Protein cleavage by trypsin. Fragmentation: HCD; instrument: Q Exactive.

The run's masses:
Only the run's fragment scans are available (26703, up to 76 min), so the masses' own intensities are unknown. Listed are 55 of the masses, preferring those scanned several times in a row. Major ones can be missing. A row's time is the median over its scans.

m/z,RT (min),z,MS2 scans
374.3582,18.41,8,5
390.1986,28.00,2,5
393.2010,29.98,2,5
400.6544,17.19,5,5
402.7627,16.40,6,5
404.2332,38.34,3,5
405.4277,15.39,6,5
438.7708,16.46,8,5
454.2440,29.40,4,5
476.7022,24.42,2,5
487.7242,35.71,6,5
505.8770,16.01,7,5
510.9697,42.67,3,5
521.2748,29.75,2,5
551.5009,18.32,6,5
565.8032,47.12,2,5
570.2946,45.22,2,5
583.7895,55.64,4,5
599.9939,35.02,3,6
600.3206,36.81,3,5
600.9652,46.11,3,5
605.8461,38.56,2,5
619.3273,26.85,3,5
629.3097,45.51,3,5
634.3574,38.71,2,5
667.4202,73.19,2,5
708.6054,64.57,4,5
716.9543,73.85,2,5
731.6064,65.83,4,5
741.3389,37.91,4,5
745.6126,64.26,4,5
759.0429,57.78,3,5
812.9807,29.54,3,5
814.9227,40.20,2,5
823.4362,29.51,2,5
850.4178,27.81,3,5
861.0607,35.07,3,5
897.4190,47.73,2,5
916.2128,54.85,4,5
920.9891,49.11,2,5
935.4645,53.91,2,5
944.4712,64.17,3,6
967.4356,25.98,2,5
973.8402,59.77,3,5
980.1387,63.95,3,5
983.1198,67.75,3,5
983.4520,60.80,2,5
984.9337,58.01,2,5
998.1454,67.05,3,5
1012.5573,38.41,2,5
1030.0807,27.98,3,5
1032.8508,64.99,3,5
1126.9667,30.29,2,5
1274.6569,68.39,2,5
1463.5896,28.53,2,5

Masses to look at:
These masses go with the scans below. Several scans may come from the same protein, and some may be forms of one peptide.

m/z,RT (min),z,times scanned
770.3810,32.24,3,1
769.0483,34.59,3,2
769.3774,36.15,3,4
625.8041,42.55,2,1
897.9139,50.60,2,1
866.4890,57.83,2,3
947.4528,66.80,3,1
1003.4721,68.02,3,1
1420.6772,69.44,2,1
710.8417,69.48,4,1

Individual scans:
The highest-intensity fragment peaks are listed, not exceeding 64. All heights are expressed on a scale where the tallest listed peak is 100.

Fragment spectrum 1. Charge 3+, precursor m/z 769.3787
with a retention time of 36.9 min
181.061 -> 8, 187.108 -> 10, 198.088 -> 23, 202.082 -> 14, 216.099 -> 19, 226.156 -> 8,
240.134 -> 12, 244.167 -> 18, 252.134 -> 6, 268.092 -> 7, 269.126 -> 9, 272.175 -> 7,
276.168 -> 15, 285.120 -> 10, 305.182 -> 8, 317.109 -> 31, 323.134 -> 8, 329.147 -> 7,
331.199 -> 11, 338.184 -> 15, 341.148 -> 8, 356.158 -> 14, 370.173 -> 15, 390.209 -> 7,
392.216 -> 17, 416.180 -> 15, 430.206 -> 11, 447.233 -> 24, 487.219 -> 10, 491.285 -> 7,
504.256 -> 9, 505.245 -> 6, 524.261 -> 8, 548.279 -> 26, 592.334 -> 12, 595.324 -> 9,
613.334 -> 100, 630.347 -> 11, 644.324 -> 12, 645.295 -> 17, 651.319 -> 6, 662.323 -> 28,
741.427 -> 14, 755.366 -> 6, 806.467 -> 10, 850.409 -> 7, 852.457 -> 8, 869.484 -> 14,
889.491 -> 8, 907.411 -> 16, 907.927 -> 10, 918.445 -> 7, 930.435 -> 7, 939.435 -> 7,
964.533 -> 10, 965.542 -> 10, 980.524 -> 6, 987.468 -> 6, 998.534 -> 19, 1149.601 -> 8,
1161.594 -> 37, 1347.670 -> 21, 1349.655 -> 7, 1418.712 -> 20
Call: ASQSVSNDVAWYQ[Deamidated]QKPGQSPK - 0.90
Assignments:
181.061 -> 8 [none], 187.108 -> 10 [none], 198.088 -> 23 [none], 202.082 -> 14 [none], 216.099 -> 19 [none], 226.156 -> 8 [y2-H2O],
240.134 -> 12 [none], 244.167 -> 18 [y2], 252.134 -> 6 [none], 268.092 -> 7 [none], 269.126 -> 9 [b3-H2O], 272.175 -> 7 [none],
276.168 -> 15 [none], 285.120 -> 10 [none], 305.182 -> 8 [none], 317.109 -> 31 [internal SND], 323.134 -> 8 [none], 329.147 -> 7 [internal NDV],
331.199 -> 11 [y3], 338.184 -> 15 [none], 341.148 -> 8 [none], 356.158 -> 14 [b4-H2O], 370.173 -> 15 [internal PGQS], 390.209 -> 7 [none],
392.216 -> 17 [none], 416.180 -> 15 [internal VSND], 430.206 -> 11 [none], 447.233 -> 24 [none], 487.219 -> 10 [none], 491.285 -> 7 [none],
504.256 -> 9 [none], 505.245 -> 6 [none], 524.261 -> 8 [none], 548.279 -> 26 [none], 592.334 -> 12 [none], 595.324 -> 9 [y6-H2O],
613.334 -> 100 [y6], 630.347 -> 11 [none], 644.324 -> 12 [none], 645.295 -> 17 [none], 651.319 -> 6 [none], 662.323 -> 28 [none],
741.427 -> 14 [y7], 755.366 -> 6 [none], 806.467 -> 10 [none], 850.409 -> 7 [none], 852.457 -> 8 [y8-NH3], 869.484 -> 14 [y8],
889.491 -> 8 [none], 907.411 -> 16 [none], 907.927 -> 10 [none], 918.445 -> 7 [none], 930.435 -> 7 [none], 939.435 -> 7 [none],
964.533 -> 10 [none], 965.542 -> 10 [none], 980.524 -> 6 [y9-H2O], 987.468 -> 6 [none], 998.534 -> 19 [y9], 1149.601 -> 8 [none],
1161.594 -> 37 [y10], 1347.670 -> 21 [y11], 1349.655 -> 7 [none], 1418.712 -> 20 [y12]

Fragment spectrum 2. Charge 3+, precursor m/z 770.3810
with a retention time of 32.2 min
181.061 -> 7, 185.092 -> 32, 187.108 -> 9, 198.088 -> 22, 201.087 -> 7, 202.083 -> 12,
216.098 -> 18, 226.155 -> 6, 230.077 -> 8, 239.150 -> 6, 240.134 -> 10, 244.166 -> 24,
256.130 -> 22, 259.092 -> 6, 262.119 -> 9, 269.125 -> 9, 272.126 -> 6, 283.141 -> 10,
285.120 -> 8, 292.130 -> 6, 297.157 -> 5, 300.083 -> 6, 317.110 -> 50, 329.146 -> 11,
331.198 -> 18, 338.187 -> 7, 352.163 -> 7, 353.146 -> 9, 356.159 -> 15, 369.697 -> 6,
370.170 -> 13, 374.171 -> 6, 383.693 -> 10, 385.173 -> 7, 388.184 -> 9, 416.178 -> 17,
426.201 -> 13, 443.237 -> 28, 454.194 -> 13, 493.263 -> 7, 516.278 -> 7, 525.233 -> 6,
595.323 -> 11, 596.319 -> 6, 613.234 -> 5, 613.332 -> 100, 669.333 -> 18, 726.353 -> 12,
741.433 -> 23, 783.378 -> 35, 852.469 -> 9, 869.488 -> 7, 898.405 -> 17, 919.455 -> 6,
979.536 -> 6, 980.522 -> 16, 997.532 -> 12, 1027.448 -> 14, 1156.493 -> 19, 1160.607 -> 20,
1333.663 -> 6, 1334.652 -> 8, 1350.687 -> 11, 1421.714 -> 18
Relative to scan 1, this peptide measures about 3.01 Da heavier. Shared peaks include scan 1's y2, y3, y6, y7 and y8. Shifted by that mass: scan 1's y11 to 1350.687, y12 to 1421.714.
Call: ASQSVSNDVAW[Trp->Kynurenin]YQQKPGQSPK - 0.90
Assignments:
181.061 -> 7 [none], 185.092 -> 32 [none], 187.108 -> 9 [none], 198.088 -> 22 [none], 201.087 -> 7 [none], 202.083 -> 12 [none],
216.098 -> 18 [none], 226.155 -> 6 [y2-H2O], 230.077 -> 8 [none], 239.150 -> 6 [none], 240.134 -> 10 [none], 244.166 -> 24 [y2],
256.130 -> 22 [none], 259.092 -> 6 [none], 262.119 -> 9 [none], 269.125 -> 9 [b3-H2O], 272.126 -> 6 [none], 283.141 -> 10 [internal PGQ],
285.120 -> 8 [none], 292.130 -> 6 [none], 297.157 -> 5 [none], 300.083 -> 6 [none], 317.110 -> 50 [internal SND], 329.146 -> 11 [internal NDV],
331.198 -> 18 [y3], 338.187 -> 7 [none], 352.163 -> 7 [none], 353.146 -> 9 [none], 356.159 -> 15 [b4-H2O], 369.697 -> 6 [none],
370.170 -> 13 [none], 374.171 -> 6 [b4], 383.693 -> 10 [none], 385.173 -> 7 [none], 388.184 -> 9 [internal SVSN], 416.178 -> 17 [internal VSND],
426.201 -> 13 [none], 443.237 -> 28 [none], 454.194 -> 13 [none], 493.263 -> 7 [none], 516.278 -> 7 [y5], 525.233 -> 6 [none],
595.323 -> 11 [y6-H2O], 596.319 -> 6 [none], 613.234 -> 5 [none], 613.332 -> 100 [y6], 669.333 -> 18 [none], 726.353 -> 12 [none],
741.433 -> 23 [y7], 783.378 -> 35 [none], 852.469 -> 9 [y8-NH3], 869.488 -> 7 [y8], 898.405 -> 17 [none], 919.455 -> 6 [none],
979.536 -> 6 [y9-H2O], 980.522 -> 16 [y9-NH3], 997.532 -> 12 [y9], 1027.448 -> 14 [none], 1156.493 -> 19 [none], 1160.607 -> 20 [y10],
1333.663 -> 6 [y11-NH3], 1334.652 -> 8 [none], 1350.687 -> 11 [y11], 1421.714 -> 18 [y12]

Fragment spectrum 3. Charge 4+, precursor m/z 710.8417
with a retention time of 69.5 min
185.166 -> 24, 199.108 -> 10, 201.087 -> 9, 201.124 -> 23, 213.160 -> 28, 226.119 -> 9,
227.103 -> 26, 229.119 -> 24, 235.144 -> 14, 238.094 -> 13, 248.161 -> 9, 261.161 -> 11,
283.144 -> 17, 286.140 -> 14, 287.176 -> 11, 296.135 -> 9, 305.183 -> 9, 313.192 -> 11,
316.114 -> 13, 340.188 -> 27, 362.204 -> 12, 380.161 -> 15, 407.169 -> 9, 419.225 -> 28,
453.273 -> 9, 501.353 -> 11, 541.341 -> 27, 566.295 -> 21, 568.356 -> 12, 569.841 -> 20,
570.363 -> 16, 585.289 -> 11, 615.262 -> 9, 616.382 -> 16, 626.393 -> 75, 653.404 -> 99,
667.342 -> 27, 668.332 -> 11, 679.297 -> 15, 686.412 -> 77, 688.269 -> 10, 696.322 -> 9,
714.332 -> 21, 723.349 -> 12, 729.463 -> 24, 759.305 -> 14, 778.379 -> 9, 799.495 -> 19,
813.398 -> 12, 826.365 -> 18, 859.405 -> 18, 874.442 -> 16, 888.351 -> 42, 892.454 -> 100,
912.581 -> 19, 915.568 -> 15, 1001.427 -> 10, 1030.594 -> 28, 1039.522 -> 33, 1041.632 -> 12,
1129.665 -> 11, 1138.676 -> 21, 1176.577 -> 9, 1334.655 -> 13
Call: no peptide assigned

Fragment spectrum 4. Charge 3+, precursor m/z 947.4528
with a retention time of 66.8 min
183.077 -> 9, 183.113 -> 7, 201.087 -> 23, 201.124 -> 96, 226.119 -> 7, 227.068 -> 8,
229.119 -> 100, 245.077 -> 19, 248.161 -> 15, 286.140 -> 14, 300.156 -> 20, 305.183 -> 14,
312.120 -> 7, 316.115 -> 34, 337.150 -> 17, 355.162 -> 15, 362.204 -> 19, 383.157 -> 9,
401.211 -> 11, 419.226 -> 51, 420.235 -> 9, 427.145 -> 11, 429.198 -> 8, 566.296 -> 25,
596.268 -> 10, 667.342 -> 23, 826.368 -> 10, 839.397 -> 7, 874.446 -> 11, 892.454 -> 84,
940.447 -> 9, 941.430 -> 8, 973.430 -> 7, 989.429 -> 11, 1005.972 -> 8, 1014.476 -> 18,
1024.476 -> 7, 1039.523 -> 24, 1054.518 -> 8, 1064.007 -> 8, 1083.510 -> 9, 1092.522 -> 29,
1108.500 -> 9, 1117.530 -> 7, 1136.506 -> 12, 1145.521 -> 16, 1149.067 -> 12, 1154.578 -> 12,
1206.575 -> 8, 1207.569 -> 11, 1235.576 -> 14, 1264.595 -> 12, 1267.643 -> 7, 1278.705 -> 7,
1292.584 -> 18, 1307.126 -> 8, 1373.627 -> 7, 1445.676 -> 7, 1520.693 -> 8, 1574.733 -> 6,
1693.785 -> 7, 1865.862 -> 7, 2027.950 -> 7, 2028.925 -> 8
Call: VEAEDLGVYFC[Carbamidomethyl]SQSTH[Carbamidomethyl]VPPTFGGGTK - 0.50
Assignments:
183.077 -> 9 [internal EA-H2O], 183.113 -> 7 [none], 201.087 -> 23 [internal EA], 201.124 -> 96 [a2], 226.119 -> 7 [none], 227.068 -> 8 [internal ED-H2O],
229.119 -> 100 [b2], 245.077 -> 19 [internal ED], 248.161 -> 15 [y2], 286.140 -> 14 [internal DLG], 300.156 -> 20 [b3], 305.183 -> 14 [y3],
312.120 -> 7 [none], 316.115 -> 34 [internal AED], 337.150 -> 17 [none], 355.162 -> 15 [none], 362.204 -> 19 [y4], 383.157 -> 9 [none],
401.211 -> 11 [y5-H2O], 419.226 -> 51 [y5], 420.235 -> 9 [none], 427.145 -> 11 [none], 429.198 -> 8 [b4], 566.296 -> 25 [y6],
596.268 -> 10 [none], 667.342 -> 23 [y7], 826.368 -> 10 [none], 839.397 -> 7 [none], 874.446 -> 11 [none], 892.454 -> 84 [none],
940.447 -> 9 [none], 941.430 -> 8 [prec-H2O+++], 973.430 -> 7 [none], 989.429 -> 11 [none], 1005.972 -> 8 [y18-NH3++], 1014.476 -> 18 [y18++],
1024.476 -> 7 [none], 1039.523 -> 24 [none], 1054.518 -> 8 [none], 1064.007 -> 8 [y19++], 1083.510 -> 9 [y20-H2O++], 1092.522 -> 29 [y20++],
1108.500 -> 9 [none], 1117.530 -> 7 [none], 1136.506 -> 12 [none], 1145.521 -> 16 [none], 1149.067 -> 12 [y21++], 1154.578 -> 12 [none],
1206.575 -> 8 [y22++], 1207.569 -> 11 [none], 1235.576 -> 14 [none], 1264.595 -> 12 [none], 1267.643 -> 7 [none], 1278.705 -> 7 [none],
1292.584 -> 18 [none], 1307.126 -> 8 [none], 1373.627 -> 7 [none], 1445.676 -> 7 [none], 1520.693 -> 8 [none], 1574.733 -> 6 [none],
1693.785 -> 7 [none], 1865.862 -> 7 [none], 2027.950 -> 7 [y18], 2028.925 -> 8 [none]

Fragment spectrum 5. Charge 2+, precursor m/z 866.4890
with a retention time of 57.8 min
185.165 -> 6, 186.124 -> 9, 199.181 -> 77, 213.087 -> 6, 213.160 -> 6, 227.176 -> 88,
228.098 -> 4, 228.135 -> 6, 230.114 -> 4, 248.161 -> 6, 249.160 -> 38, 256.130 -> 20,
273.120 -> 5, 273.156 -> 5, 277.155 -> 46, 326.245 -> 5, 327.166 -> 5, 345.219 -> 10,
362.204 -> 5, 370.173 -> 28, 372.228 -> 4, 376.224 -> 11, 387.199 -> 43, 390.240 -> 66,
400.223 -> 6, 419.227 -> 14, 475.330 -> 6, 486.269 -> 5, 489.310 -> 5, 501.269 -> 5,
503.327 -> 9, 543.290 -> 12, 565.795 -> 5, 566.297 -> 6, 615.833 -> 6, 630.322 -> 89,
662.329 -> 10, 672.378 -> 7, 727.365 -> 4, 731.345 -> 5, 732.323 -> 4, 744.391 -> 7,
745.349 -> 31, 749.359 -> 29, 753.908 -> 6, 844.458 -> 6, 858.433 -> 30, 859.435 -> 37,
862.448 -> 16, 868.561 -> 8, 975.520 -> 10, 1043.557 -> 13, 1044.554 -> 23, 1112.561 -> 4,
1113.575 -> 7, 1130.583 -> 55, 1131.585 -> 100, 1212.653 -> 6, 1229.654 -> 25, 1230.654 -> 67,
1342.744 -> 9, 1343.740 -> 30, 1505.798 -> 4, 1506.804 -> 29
Call: LIYLVSK[Carbamidomethyl]LDSGVPDR - 0.90
Assignments:
185.165 -> 6 [internal LV-CO], 186.124 -> 9 [none], 199.181 -> 77 [a2], 213.087 -> 6 [internal PD], 213.160 -> 6 [internal LV], 227.176 -> 88 [b2],
228.098 -> 4 [none], 228.135 -> 6 [none], 230.114 -> 4 [none], 248.161 -> 6 [none], 249.160 -> 38 [internal IY-CO], 256.130 -> 20 [none],
273.120 -> 5 [y2-NH3], 273.156 -> 5 [internal SK[Carbamidomethyl]], 277.155 -> 46 [internal IY], 326.245 -> 5 [none], 327.166 -> 5 [none], 345.219 -> 10 [none],
362.204 -> 5 [none], 370.173 -> 28 [y3-NH3], 372.228 -> 4 [b3-H2O], 376.224 -> 11 [internal YLV], 387.199 -> 43 [y3], 390.240 -> 66 [b3],
400.223 -> 6 [none], 419.227 -> 14 [none], 475.330 -> 6 [a4], 486.269 -> 5 [y4], 489.310 -> 5 [internal IYLV], 501.269 -> 5 [internal SK[Carbamidomethyl]LD],
503.327 -> 9 [b4], 543.290 -> 12 [y5], 565.795 -> 5 [y10++], 566.297 -> 6 [y10++ 13C], 615.833 -> 6 [none], 630.322 -> 89 [y6],
662.329 -> 10 [none], 672.378 -> 7 [none], 727.365 -> 4 [none], 731.345 -> 5 [none], 732.323 -> 4 [none], 744.391 -> 7 [y13-H2O++],
745.349 -> 31 [y7], 749.359 -> 29 [none], 753.908 -> 6 [none], 844.458 -> 6 [none], 858.433 -> 30 [y8], 859.435 -> 37 [none],
862.448 -> 16 [none], 868.561 -> 8 [none], 975.520 -> 10 [none], 1043.557 -> 13 [y9], 1044.554 -> 23 [none], 1112.561 -> 4 [none],
1113.575 -> 7 [none], 1130.583 -> 55 [y10], 1131.585 -> 100 [none], 1212.653 -> 6 [none], 1229.654 -> 25 [y11], 1230.654 -> 67 [none],
1342.744 -> 9 [y12], 1343.740 -> 30 [none], 1505.798 -> 4 [y13], 1506.804 -> 29 [none]

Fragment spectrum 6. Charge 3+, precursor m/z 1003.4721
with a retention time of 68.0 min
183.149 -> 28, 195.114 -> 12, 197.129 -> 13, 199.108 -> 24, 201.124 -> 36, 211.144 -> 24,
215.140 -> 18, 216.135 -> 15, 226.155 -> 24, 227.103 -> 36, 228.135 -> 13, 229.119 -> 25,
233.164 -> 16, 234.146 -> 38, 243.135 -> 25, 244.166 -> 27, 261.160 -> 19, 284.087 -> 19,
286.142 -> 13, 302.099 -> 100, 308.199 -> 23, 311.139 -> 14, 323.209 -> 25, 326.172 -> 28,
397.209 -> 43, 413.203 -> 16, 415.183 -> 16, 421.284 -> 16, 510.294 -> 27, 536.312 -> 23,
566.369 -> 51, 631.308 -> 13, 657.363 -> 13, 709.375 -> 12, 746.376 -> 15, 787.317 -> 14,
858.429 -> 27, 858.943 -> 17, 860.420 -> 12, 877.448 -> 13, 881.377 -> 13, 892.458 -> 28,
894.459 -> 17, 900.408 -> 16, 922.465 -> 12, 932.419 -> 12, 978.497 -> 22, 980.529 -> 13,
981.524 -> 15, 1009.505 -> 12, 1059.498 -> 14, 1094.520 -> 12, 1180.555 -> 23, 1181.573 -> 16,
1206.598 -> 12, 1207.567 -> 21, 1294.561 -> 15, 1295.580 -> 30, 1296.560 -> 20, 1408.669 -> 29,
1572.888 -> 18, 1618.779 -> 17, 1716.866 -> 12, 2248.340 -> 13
Call: N[Deamidated]GELEQDYKNTPPILDSDGTYFLYSK - 0.90
Assignments:
183.149 -> 28 [none], 195.114 -> 12 [none], 197.129 -> 13 [none], 199.108 -> 24 [y3++], 201.124 -> 36 [none], 211.144 -> 24 [none],
215.140 -> 18 [none], 216.135 -> 15 [y2-H2O], 226.155 -> 24 [none], 227.103 -> 36 [none], 228.135 -> 13 [none], 229.119 -> 25 [none],
233.164 -> 16 [none], 234.146 -> 38 [y2], 243.135 -> 25 [none], 244.166 -> 27 [none], 261.160 -> 19 [none], 284.087 -> 19 [b3-H2O],
286.142 -> 13 [none], 302.099 -> 100 [b3], 308.199 -> 23 [internal PPI], 311.139 -> 14 [none], 323.209 -> 25 [none], 326.172 -> 28 [none],
397.209 -> 43 [y3], 413.203 -> 16 [none], 415.183 -> 16 [b4], 421.284 -> 16 [internal PPIL], 510.294 -> 27 [y4], 536.312 -> 23 [internal PPILD],
566.369 -> 51 [none], 631.308 -> 13 [none], 657.363 -> 13 [y5], 709.375 -> 12 [none], 746.376 -> 15 [none], 787.317 -> 14 [b7],
858.429 -> 27 [y15++], 858.943 -> 17 [none], 860.420 -> 12 [none], 877.448 -> 13 [none], 881.377 -> 13 [none], 892.458 -> 28 [none],
894.459 -> 17 [none], 900.408 -> 16 [none], 922.465 -> 12 [none], 932.419 -> 12 [none], 978.497 -> 22 [y8], 980.529 -> 13 [none],
981.524 -> 15 [none], 1009.505 -> 12 [none], 1059.498 -> 14 [none], 1094.520 -> 12 [none], 1180.555 -> 23 [y10], 1181.573 -> 16 [none],
1206.598 -> 12 [none], 1207.567 -> 21 [none], 1294.561 -> 15 [none], 1295.580 -> 30 [y11], 1296.560 -> 20 [none], 1408.669 -> 29 [y12],
1572.888 -> 18 [none], 1618.779 -> 17 [none], 1716.866 -> 12 [none], 2248.340 -> 13 [none]

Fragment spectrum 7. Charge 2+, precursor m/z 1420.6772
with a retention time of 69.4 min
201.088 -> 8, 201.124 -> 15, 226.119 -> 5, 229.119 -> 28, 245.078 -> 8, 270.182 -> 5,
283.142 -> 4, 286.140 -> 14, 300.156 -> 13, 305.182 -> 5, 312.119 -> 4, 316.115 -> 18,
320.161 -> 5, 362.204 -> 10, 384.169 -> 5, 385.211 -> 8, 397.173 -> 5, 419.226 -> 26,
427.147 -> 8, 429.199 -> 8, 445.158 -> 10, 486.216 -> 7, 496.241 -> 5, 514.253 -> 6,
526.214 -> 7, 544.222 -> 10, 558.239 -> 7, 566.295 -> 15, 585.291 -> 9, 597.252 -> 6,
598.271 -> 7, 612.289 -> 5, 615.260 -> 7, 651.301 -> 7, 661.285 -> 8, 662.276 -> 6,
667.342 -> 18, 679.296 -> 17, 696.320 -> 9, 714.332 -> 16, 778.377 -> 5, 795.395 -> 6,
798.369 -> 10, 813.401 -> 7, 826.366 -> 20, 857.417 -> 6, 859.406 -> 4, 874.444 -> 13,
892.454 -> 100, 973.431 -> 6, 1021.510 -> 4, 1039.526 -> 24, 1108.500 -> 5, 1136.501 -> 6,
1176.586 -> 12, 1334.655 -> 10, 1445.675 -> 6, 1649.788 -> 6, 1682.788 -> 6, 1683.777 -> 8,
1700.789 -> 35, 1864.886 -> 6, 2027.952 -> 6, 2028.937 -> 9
Call: VEAEDLGVYFC[Carbamidomethyl]SQSTH[Carbamidomethyl]VPPTFGGGTK - 0.35
Assignments:
201.088 -> 8 [none], 201.124 -> 15 [a2], 226.119 -> 5 [none], 229.119 -> 28 [b2], 245.078 -> 8 [none], 270.182 -> 5 [internal LGV],
283.142 -> 4 [none], 286.140 -> 14 [internal DLG], 300.156 -> 13 [b3], 305.182 -> 5 [y3], 312.119 -> 4 [none], 316.115 -> 18 [internal AED],
320.161 -> 5 [internal GVY], 362.204 -> 10 [y4], 384.169 -> 5 [none], 385.211 -> 8 [internal DLGV], 397.173 -> 5 [none], 419.226 -> 26 [y5],
427.147 -> 8 [none], 429.199 -> 8 [b4], 445.158 -> 10 [internal EAED], 486.216 -> 7 [none], 496.241 -> 5 [none], 514.253 -> 6 [none],
526.214 -> 7 [b5-H2O], 544.222 -> 10 [b5], 558.239 -> 7 [none], 566.295 -> 15 [y6], 585.291 -> 9 [none], 597.252 -> 6 [none],
598.271 -> 7 [none], 612.289 -> 5 [none], 615.260 -> 7 [none], 651.301 -> 7 [none], 661.285 -> 8 [none], 662.276 -> 6 [none],
667.342 -> 18 [y7], 679.296 -> 17 [none], 696.320 -> 9 [b7-H2O], 714.332 -> 16 [b7], 778.377 -> 5 [none], 795.395 -> 6 [b8-H2O],
798.369 -> 10 [none], 813.401 -> 7 [b8], 826.366 -> 20 [none], 857.417 -> 6 [none], 859.406 -> 4 [y16++], 874.444 -> 13 [none],
892.454 -> 100 [none], 973.431 -> 6 [none], 1021.510 -> 4 [none], 1039.526 -> 24 [none], 1108.500 -> 5 [none], 1136.501 -> 6 [none],
1176.586 -> 12 [none], 1334.655 -> 10 [none], 1445.675 -> 6 [none], 1649.788 -> 6 [none], 1682.788 -> 6 [none], 1683.777 -> 8 [none],
1700.789 -> 35 [none], 1864.886 -> 6 [none], 2027.952 -> 6 [none], 2028.937 -> 9 [none]

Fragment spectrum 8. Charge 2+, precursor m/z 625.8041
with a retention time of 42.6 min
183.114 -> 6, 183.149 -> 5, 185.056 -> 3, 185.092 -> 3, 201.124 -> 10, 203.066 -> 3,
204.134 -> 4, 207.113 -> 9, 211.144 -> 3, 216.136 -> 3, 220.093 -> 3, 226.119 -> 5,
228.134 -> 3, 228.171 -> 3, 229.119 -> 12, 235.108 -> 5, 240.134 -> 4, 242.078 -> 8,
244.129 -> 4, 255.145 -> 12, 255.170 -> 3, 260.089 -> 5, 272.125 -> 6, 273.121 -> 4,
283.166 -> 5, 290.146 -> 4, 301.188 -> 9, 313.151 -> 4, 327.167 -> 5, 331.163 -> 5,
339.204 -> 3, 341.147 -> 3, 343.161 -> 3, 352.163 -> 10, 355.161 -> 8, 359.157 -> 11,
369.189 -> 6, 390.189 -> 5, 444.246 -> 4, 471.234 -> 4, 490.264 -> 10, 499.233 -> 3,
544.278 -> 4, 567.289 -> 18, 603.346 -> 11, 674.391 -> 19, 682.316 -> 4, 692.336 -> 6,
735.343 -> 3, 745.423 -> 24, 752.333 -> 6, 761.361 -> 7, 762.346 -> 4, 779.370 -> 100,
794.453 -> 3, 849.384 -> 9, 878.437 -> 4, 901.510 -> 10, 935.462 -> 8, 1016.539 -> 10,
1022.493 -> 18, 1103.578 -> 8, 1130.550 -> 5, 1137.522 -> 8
Call: LDSGVPDRFTGS - 0.99
Assignments:
183.114 -> 6 [none], 183.149 -> 5 [none], 185.056 -> 3 [none], 185.092 -> 3 [none], 201.124 -> 10 [a2], 203.066 -> 3 [none],
204.134 -> 4 [none], 207.113 -> 9 [none], 211.144 -> 3 [none], 216.136 -> 3 [none], 220.093 -> 3 [none], 226.119 -> 5 [internal SGV-H2O],
228.134 -> 3 [none], 228.171 -> 3 [none], 229.119 -> 12 [b2], 235.108 -> 5 [none], 240.134 -> 4 [none], 242.078 -> 8 [internal DSG-H2O],
244.129 -> 4 [internal SGV], 255.145 -> 12 [none], 255.170 -> 3 [none], 260.089 -> 5 [internal DSG], 272.125 -> 6 [none], 273.121 -> 4 [none],
283.166 -> 5 [none], 290.146 -> 4 [none], 301.188 -> 9 [none], 313.151 -> 4 [none], 327.167 -> 5 [none], 331.163 -> 5 [none],
339.204 -> 3 [none], 341.147 -> 3 [none], 343.161 -> 3 [none], 352.163 -> 10 [none], 355.161 -> 8 [b4-H2O], 359.157 -> 11 [internal DSGV],
369.189 -> 6 [internal PDR], 390.189 -> 5 [y7++], 444.246 -> 4 [none], 471.234 -> 4 [none], 490.264 -> 10 [none], 499.233 -> 3 [none],
544.278 -> 4 [none], 567.289 -> 18 [y5], 603.346 -> 11 [none], 674.391 -> 19 [none], 682.316 -> 4 [y6], 692.336 -> 6 [none],
735.343 -> 3 [none], 745.423 -> 24 [none], 752.333 -> 6 [none], 761.361 -> 7 [y7-H2O], 762.346 -> 4 [y7-NH3], 779.370 -> 100 [y7],
794.453 -> 3 [none], 849.384 -> 9 [none], 878.437 -> 4 [y8], 901.510 -> 10 [none], 935.462 -> 8 [y9], 1016.539 -> 10 [none],
1022.493 -> 18 [y10], 1103.578 -> 8 [none], 1130.550 -> 5 [none], 1137.522 -> 8 [y11]

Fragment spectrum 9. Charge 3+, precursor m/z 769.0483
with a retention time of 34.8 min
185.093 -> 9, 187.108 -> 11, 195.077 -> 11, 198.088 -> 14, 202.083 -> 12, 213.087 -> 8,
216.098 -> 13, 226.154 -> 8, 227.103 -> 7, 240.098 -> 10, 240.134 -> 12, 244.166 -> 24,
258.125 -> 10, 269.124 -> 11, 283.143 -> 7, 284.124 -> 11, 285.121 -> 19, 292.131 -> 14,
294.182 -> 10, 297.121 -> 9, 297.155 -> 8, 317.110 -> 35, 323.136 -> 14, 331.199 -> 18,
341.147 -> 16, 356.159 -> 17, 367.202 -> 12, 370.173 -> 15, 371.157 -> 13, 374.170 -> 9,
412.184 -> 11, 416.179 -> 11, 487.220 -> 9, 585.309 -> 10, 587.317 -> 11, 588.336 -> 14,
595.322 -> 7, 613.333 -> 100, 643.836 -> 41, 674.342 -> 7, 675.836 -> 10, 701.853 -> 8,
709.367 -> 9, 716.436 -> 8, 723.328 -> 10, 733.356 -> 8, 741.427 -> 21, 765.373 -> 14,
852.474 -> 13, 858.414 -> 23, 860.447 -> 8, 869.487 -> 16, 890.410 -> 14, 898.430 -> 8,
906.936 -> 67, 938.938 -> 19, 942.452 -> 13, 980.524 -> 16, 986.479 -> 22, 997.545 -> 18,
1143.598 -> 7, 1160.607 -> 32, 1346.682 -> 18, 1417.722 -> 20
Against scan 1, this peptide measures about 0.99 Da lighter. The peaks in common include scan 1's y2, y3, y6, y7 and y8. Shifted by that mass: that scan's y9 to 997.545, y10 to 1160.607, y11 to 1346.682, y12 to 1417.722.
Call: ASQSVSNDVAWYQQKPGQSPK - 0.99
Assignments:
185.093 -> 9 [none], 187.108 -> 11 [none], 195.077 -> 11 [none], 198.088 -> 14 [none], 202.083 -> 12 [none], 213.087 -> 8 [none],
216.098 -> 13 [none], 226.154 -> 8 [y2-H2O], 227.103 -> 7 [none], 240.098 -> 10 [none], 240.134 -> 12 [none], 244.166 -> 24 [y2],
258.125 -> 10 [none], 269.124 -> 11 [b3-H2O], 283.143 -> 7 [internal PGQ], 284.124 -> 11 [none], 285.121 -> 19 [none], 292.131 -> 14 [none],
294.182 -> 10 [none], 297.121 -> 9 [none], 297.155 -> 8 [none], 317.110 -> 35 [internal SND], 323.136 -> 14 [none], 331.199 -> 18 [y3],
341.147 -> 16 [none], 356.159 -> 17 [b4-H2O], 367.202 -> 12 [none], 370.173 -> 15 [internal PGQS], 371.157 -> 13 [none], 374.170 -> 9 [b4],
412.184 -> 11 [none], 416.179 -> 11 [internal VSND], 487.220 -> 9 [none], 585.309 -> 10 [none], 587.317 -> 11 [none], 588.336 -> 14 [none],
595.322 -> 7 [y6-H2O], 613.333 -> 100 [y6], 643.836 -> 41 [none], 674.342 -> 7 [none], 675.836 -> 10 [none], 701.853 -> 8 [none],
709.367 -> 9 [y12++], 716.436 -> 8 [none], 723.328 -> 10 [none], 733.356 -> 8 [none], 741.427 -> 21 [y7], 765.373 -> 14 [none],
852.474 -> 13 [none], 858.414 -> 23 [none], 860.447 -> 8 [none], 869.487 -> 16 [y8], 890.410 -> 14 [none], 898.430 -> 8 [none],
906.936 -> 67 [none], 938.938 -> 19 [none], 942.452 -> 13 [none], 980.524 -> 16 [y9-NH3], 986.479 -> 22 [none], 997.545 -> 18 [y9],
1143.598 -> 7 [none], 1160.607 -> 32 [y10], 1346.682 -> 18 [y11], 1417.722 -> 20 [y12]

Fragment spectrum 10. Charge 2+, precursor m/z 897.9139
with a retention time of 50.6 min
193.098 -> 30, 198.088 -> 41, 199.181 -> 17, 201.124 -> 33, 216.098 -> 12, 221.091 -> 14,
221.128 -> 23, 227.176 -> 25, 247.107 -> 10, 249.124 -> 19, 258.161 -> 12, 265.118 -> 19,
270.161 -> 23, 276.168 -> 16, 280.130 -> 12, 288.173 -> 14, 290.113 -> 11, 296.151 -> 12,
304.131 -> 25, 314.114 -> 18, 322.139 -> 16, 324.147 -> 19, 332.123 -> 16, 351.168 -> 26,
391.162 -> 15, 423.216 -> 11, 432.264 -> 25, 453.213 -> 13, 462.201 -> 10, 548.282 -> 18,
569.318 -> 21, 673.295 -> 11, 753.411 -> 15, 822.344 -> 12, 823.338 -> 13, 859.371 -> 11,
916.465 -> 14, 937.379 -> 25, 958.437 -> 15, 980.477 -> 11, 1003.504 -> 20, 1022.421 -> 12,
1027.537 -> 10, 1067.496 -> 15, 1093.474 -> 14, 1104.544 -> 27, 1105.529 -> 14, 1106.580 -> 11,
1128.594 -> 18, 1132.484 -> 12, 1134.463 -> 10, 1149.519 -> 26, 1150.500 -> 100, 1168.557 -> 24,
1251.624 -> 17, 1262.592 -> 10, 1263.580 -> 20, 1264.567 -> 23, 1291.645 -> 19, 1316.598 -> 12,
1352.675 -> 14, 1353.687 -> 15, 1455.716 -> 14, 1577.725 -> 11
Call: ASGYTFTSYTM[Oxidation]HWVK - 0.90
Assignments:
193.098 -> 30 [none], 198.088 -> 41 [b3-H2O], 199.181 -> 17 [none], 201.124 -> 33 [none], 216.098 -> 12 [b3], 221.091 -> 14 [none],
221.128 -> 23 [none], 227.176 -> 25 [none], 247.107 -> 10 [none], 249.124 -> 19 [none], 258.161 -> 12 [none], 265.118 -> 19 [none],
270.161 -> 23 [none], 276.168 -> 16 [none], 280.130 -> 12 [none], 288.173 -> 14 [none], 290.113 -> 11 [none], 296.151 -> 12 [none],
304.131 -> 25 [none], 314.114 -> 18 [none], 322.139 -> 16 [none], 324.147 -> 19 [none], 332.123 -> 16 [none], 351.168 -> 26 [none],
391.162 -> 15 [none], 423.216 -> 11 [none], 432.264 -> 25 [y3], 453.213 -> 13 [none], 462.201 -> 10 [b5-H2O], 548.282 -> 18 [none],
569.318 -> 21 [y4], 673.295 -> 11 [none], 753.411 -> 15 [y6-CH4SO], 822.344 -> 12 [none], 823.338 -> 13 [none], 859.371 -> 11 [none],
916.465 -> 14 [none], 937.379 -> 25 [none], 958.437 -> 15 [none], 980.477 -> 11 [y7], 1003.504 -> 20 [y8-CH4SO], 1022.421 -> 12 [none],
1027.537 -> 10 [none], 1067.496 -> 15 [y8], 1093.474 -> 14 [none], 1104.544 -> 27 [none], 1105.529 -> 14 [none], 1106.580 -> 11 [none],
1128.594 -> 18 [none], 1132.484 -> 12 [none], 1134.463 -> 10 [none], 1149.519 -> 26 [none], 1150.500 -> 100 [none], 1168.557 -> 24 [y9],
1251.624 -> 17 [y10-CH4SO], 1262.592 -> 10 [none], 1263.580 -> 20 [none], 1264.567 -> 23 [none], 1291.645 -> 19 [none], 1316.598 -> 12 [none],
1352.675 -> 14 [y11-CH4SO], 1353.687 -> 15 [y11-CH4SO 13C], 1455.716 -> 14 [none], 1577.725 -> 11 [none]

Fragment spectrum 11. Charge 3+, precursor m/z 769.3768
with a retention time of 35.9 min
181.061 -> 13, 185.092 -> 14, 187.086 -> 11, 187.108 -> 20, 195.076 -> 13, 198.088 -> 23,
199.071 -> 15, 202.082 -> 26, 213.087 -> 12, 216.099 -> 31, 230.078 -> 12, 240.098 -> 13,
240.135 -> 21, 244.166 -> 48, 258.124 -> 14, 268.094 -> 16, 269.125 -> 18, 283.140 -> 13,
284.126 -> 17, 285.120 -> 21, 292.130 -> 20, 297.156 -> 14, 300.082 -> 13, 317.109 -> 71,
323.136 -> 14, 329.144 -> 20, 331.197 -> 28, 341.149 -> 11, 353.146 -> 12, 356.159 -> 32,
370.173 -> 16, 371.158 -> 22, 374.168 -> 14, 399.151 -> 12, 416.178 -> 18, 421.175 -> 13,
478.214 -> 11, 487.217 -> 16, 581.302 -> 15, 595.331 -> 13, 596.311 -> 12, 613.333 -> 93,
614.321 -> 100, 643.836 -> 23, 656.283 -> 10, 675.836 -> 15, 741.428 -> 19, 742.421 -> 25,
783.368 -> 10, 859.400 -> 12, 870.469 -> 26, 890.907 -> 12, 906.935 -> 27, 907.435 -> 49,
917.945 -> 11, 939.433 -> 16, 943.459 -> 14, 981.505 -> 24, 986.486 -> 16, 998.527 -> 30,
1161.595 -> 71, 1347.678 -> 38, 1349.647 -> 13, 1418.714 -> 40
The same precursor as scan 1. A modification may sit on another residue here, which would move the fragments between the two sites. The peaks in common include scan 1's y2, y3, y6, y7, y9, y10, y11 and y12.
Call: ASQSVSNDVAWYQQ[Deamidated]KPGQSPK - 0.85 or ASQSVSNDVAWYQQKPGQ[Deamidated]SPK - 0.10
The doubt is over which residue is modified.
Assignments for the leading candidate:
181.061 -> 13 [none], 185.092 -> 14 [none], 187.086 -> 11 [none], 187.108 -> 20 [none], 195.076 -> 13 [none], 198.088 -> 23 [none],
199.071 -> 15 [none], 202.082 -> 26 [none], 213.087 -> 12 [none], 216.099 -> 31 [none], 230.078 -> 12 [none], 240.098 -> 13 [none],
240.135 -> 21 [none], 244.166 -> 48 [y2], 258.124 -> 14 [none], 268.094 -> 16 [none], 269.125 -> 18 [b3-H2O], 283.140 -> 13 [internal PGQ],
284.126 -> 17 [none], 285.120 -> 21 [none], 292.130 -> 20 [none], 297.156 -> 14 [none], 300.082 -> 13 [none], 317.109 -> 71 [internal SND],
323.136 -> 14 [none], 329.144 -> 20 [internal NDV], 331.197 -> 28 [y3], 341.149 -> 11 [none], 353.146 -> 12 [none], 356.159 -> 32 [b4-H2O],
370.173 -> 16 [internal PGQS], 371.158 -> 22 [none], 374.168 -> 14 [b4], 399.151 -> 12 [none], 416.178 -> 18 [internal VSND], 421.175 -> 13 [internal YQQ[Deamidated]],
478.214 -> 11 [internal WYQ], 487.217 -> 16 [none], 581.302 -> 15 [y10++], 595.331 -> 13 [y6-H2O], 596.311 -> 12 [y6-NH3], 613.333 -> 93 [y6],
614.321 -> 100 [none], 643.836 -> 23 [none], 656.283 -> 10 [none], 675.836 -> 15 [none], 741.428 -> 19 [y7], 742.421 -> 25 [none],
783.368 -> 10 [none], 859.400 -> 12 [none], 870.469 -> 26 [y8], 890.907 -> 12 [none], 906.935 -> 27 [none], 907.435 -> 49 [none],
917.945 -> 11 [none], 939.433 -> 16 [none], 943.459 -> 14 [none], 981.505 -> 24 [y9-NH3], 986.486 -> 16 [none], 998.527 -> 30 [y9],
1161.595 -> 71 [y10], 1347.678 -> 38 [y11], 1349.647 -> 13 [none], 1418.714 -> 40 [y12]

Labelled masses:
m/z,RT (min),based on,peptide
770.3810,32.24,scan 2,ASQSVSNDVAW[Trp->Kynurenin]YQQKPGQSPK
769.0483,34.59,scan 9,ASQSVSNDVAWYQQKPGQSPK
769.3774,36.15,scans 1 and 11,ASQSVSNDVAWYQ[Deamidated]QKPGQSPK
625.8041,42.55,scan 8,LDSGVPDRFTGS
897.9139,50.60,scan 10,ASGYTFTSYTM[Oxidation]HWVK
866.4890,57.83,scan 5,LIYLVSK[Carbamidomethyl]LDSGVPDR
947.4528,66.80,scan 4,VEAEDLGVYFC[Carbamidomethyl]SQSTH[Carbamidomethyl]VPPTFGGGTK (only a guess)
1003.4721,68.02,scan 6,N[Deamidated]GELEQDYKNTPPILDSDGTYFLYSK
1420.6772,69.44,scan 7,VEAEDLGVYFC[Carbamidomethyl]SQSTH[Carbamidomethyl]VPPTFGGGTK (only a guess)
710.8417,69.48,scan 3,unknown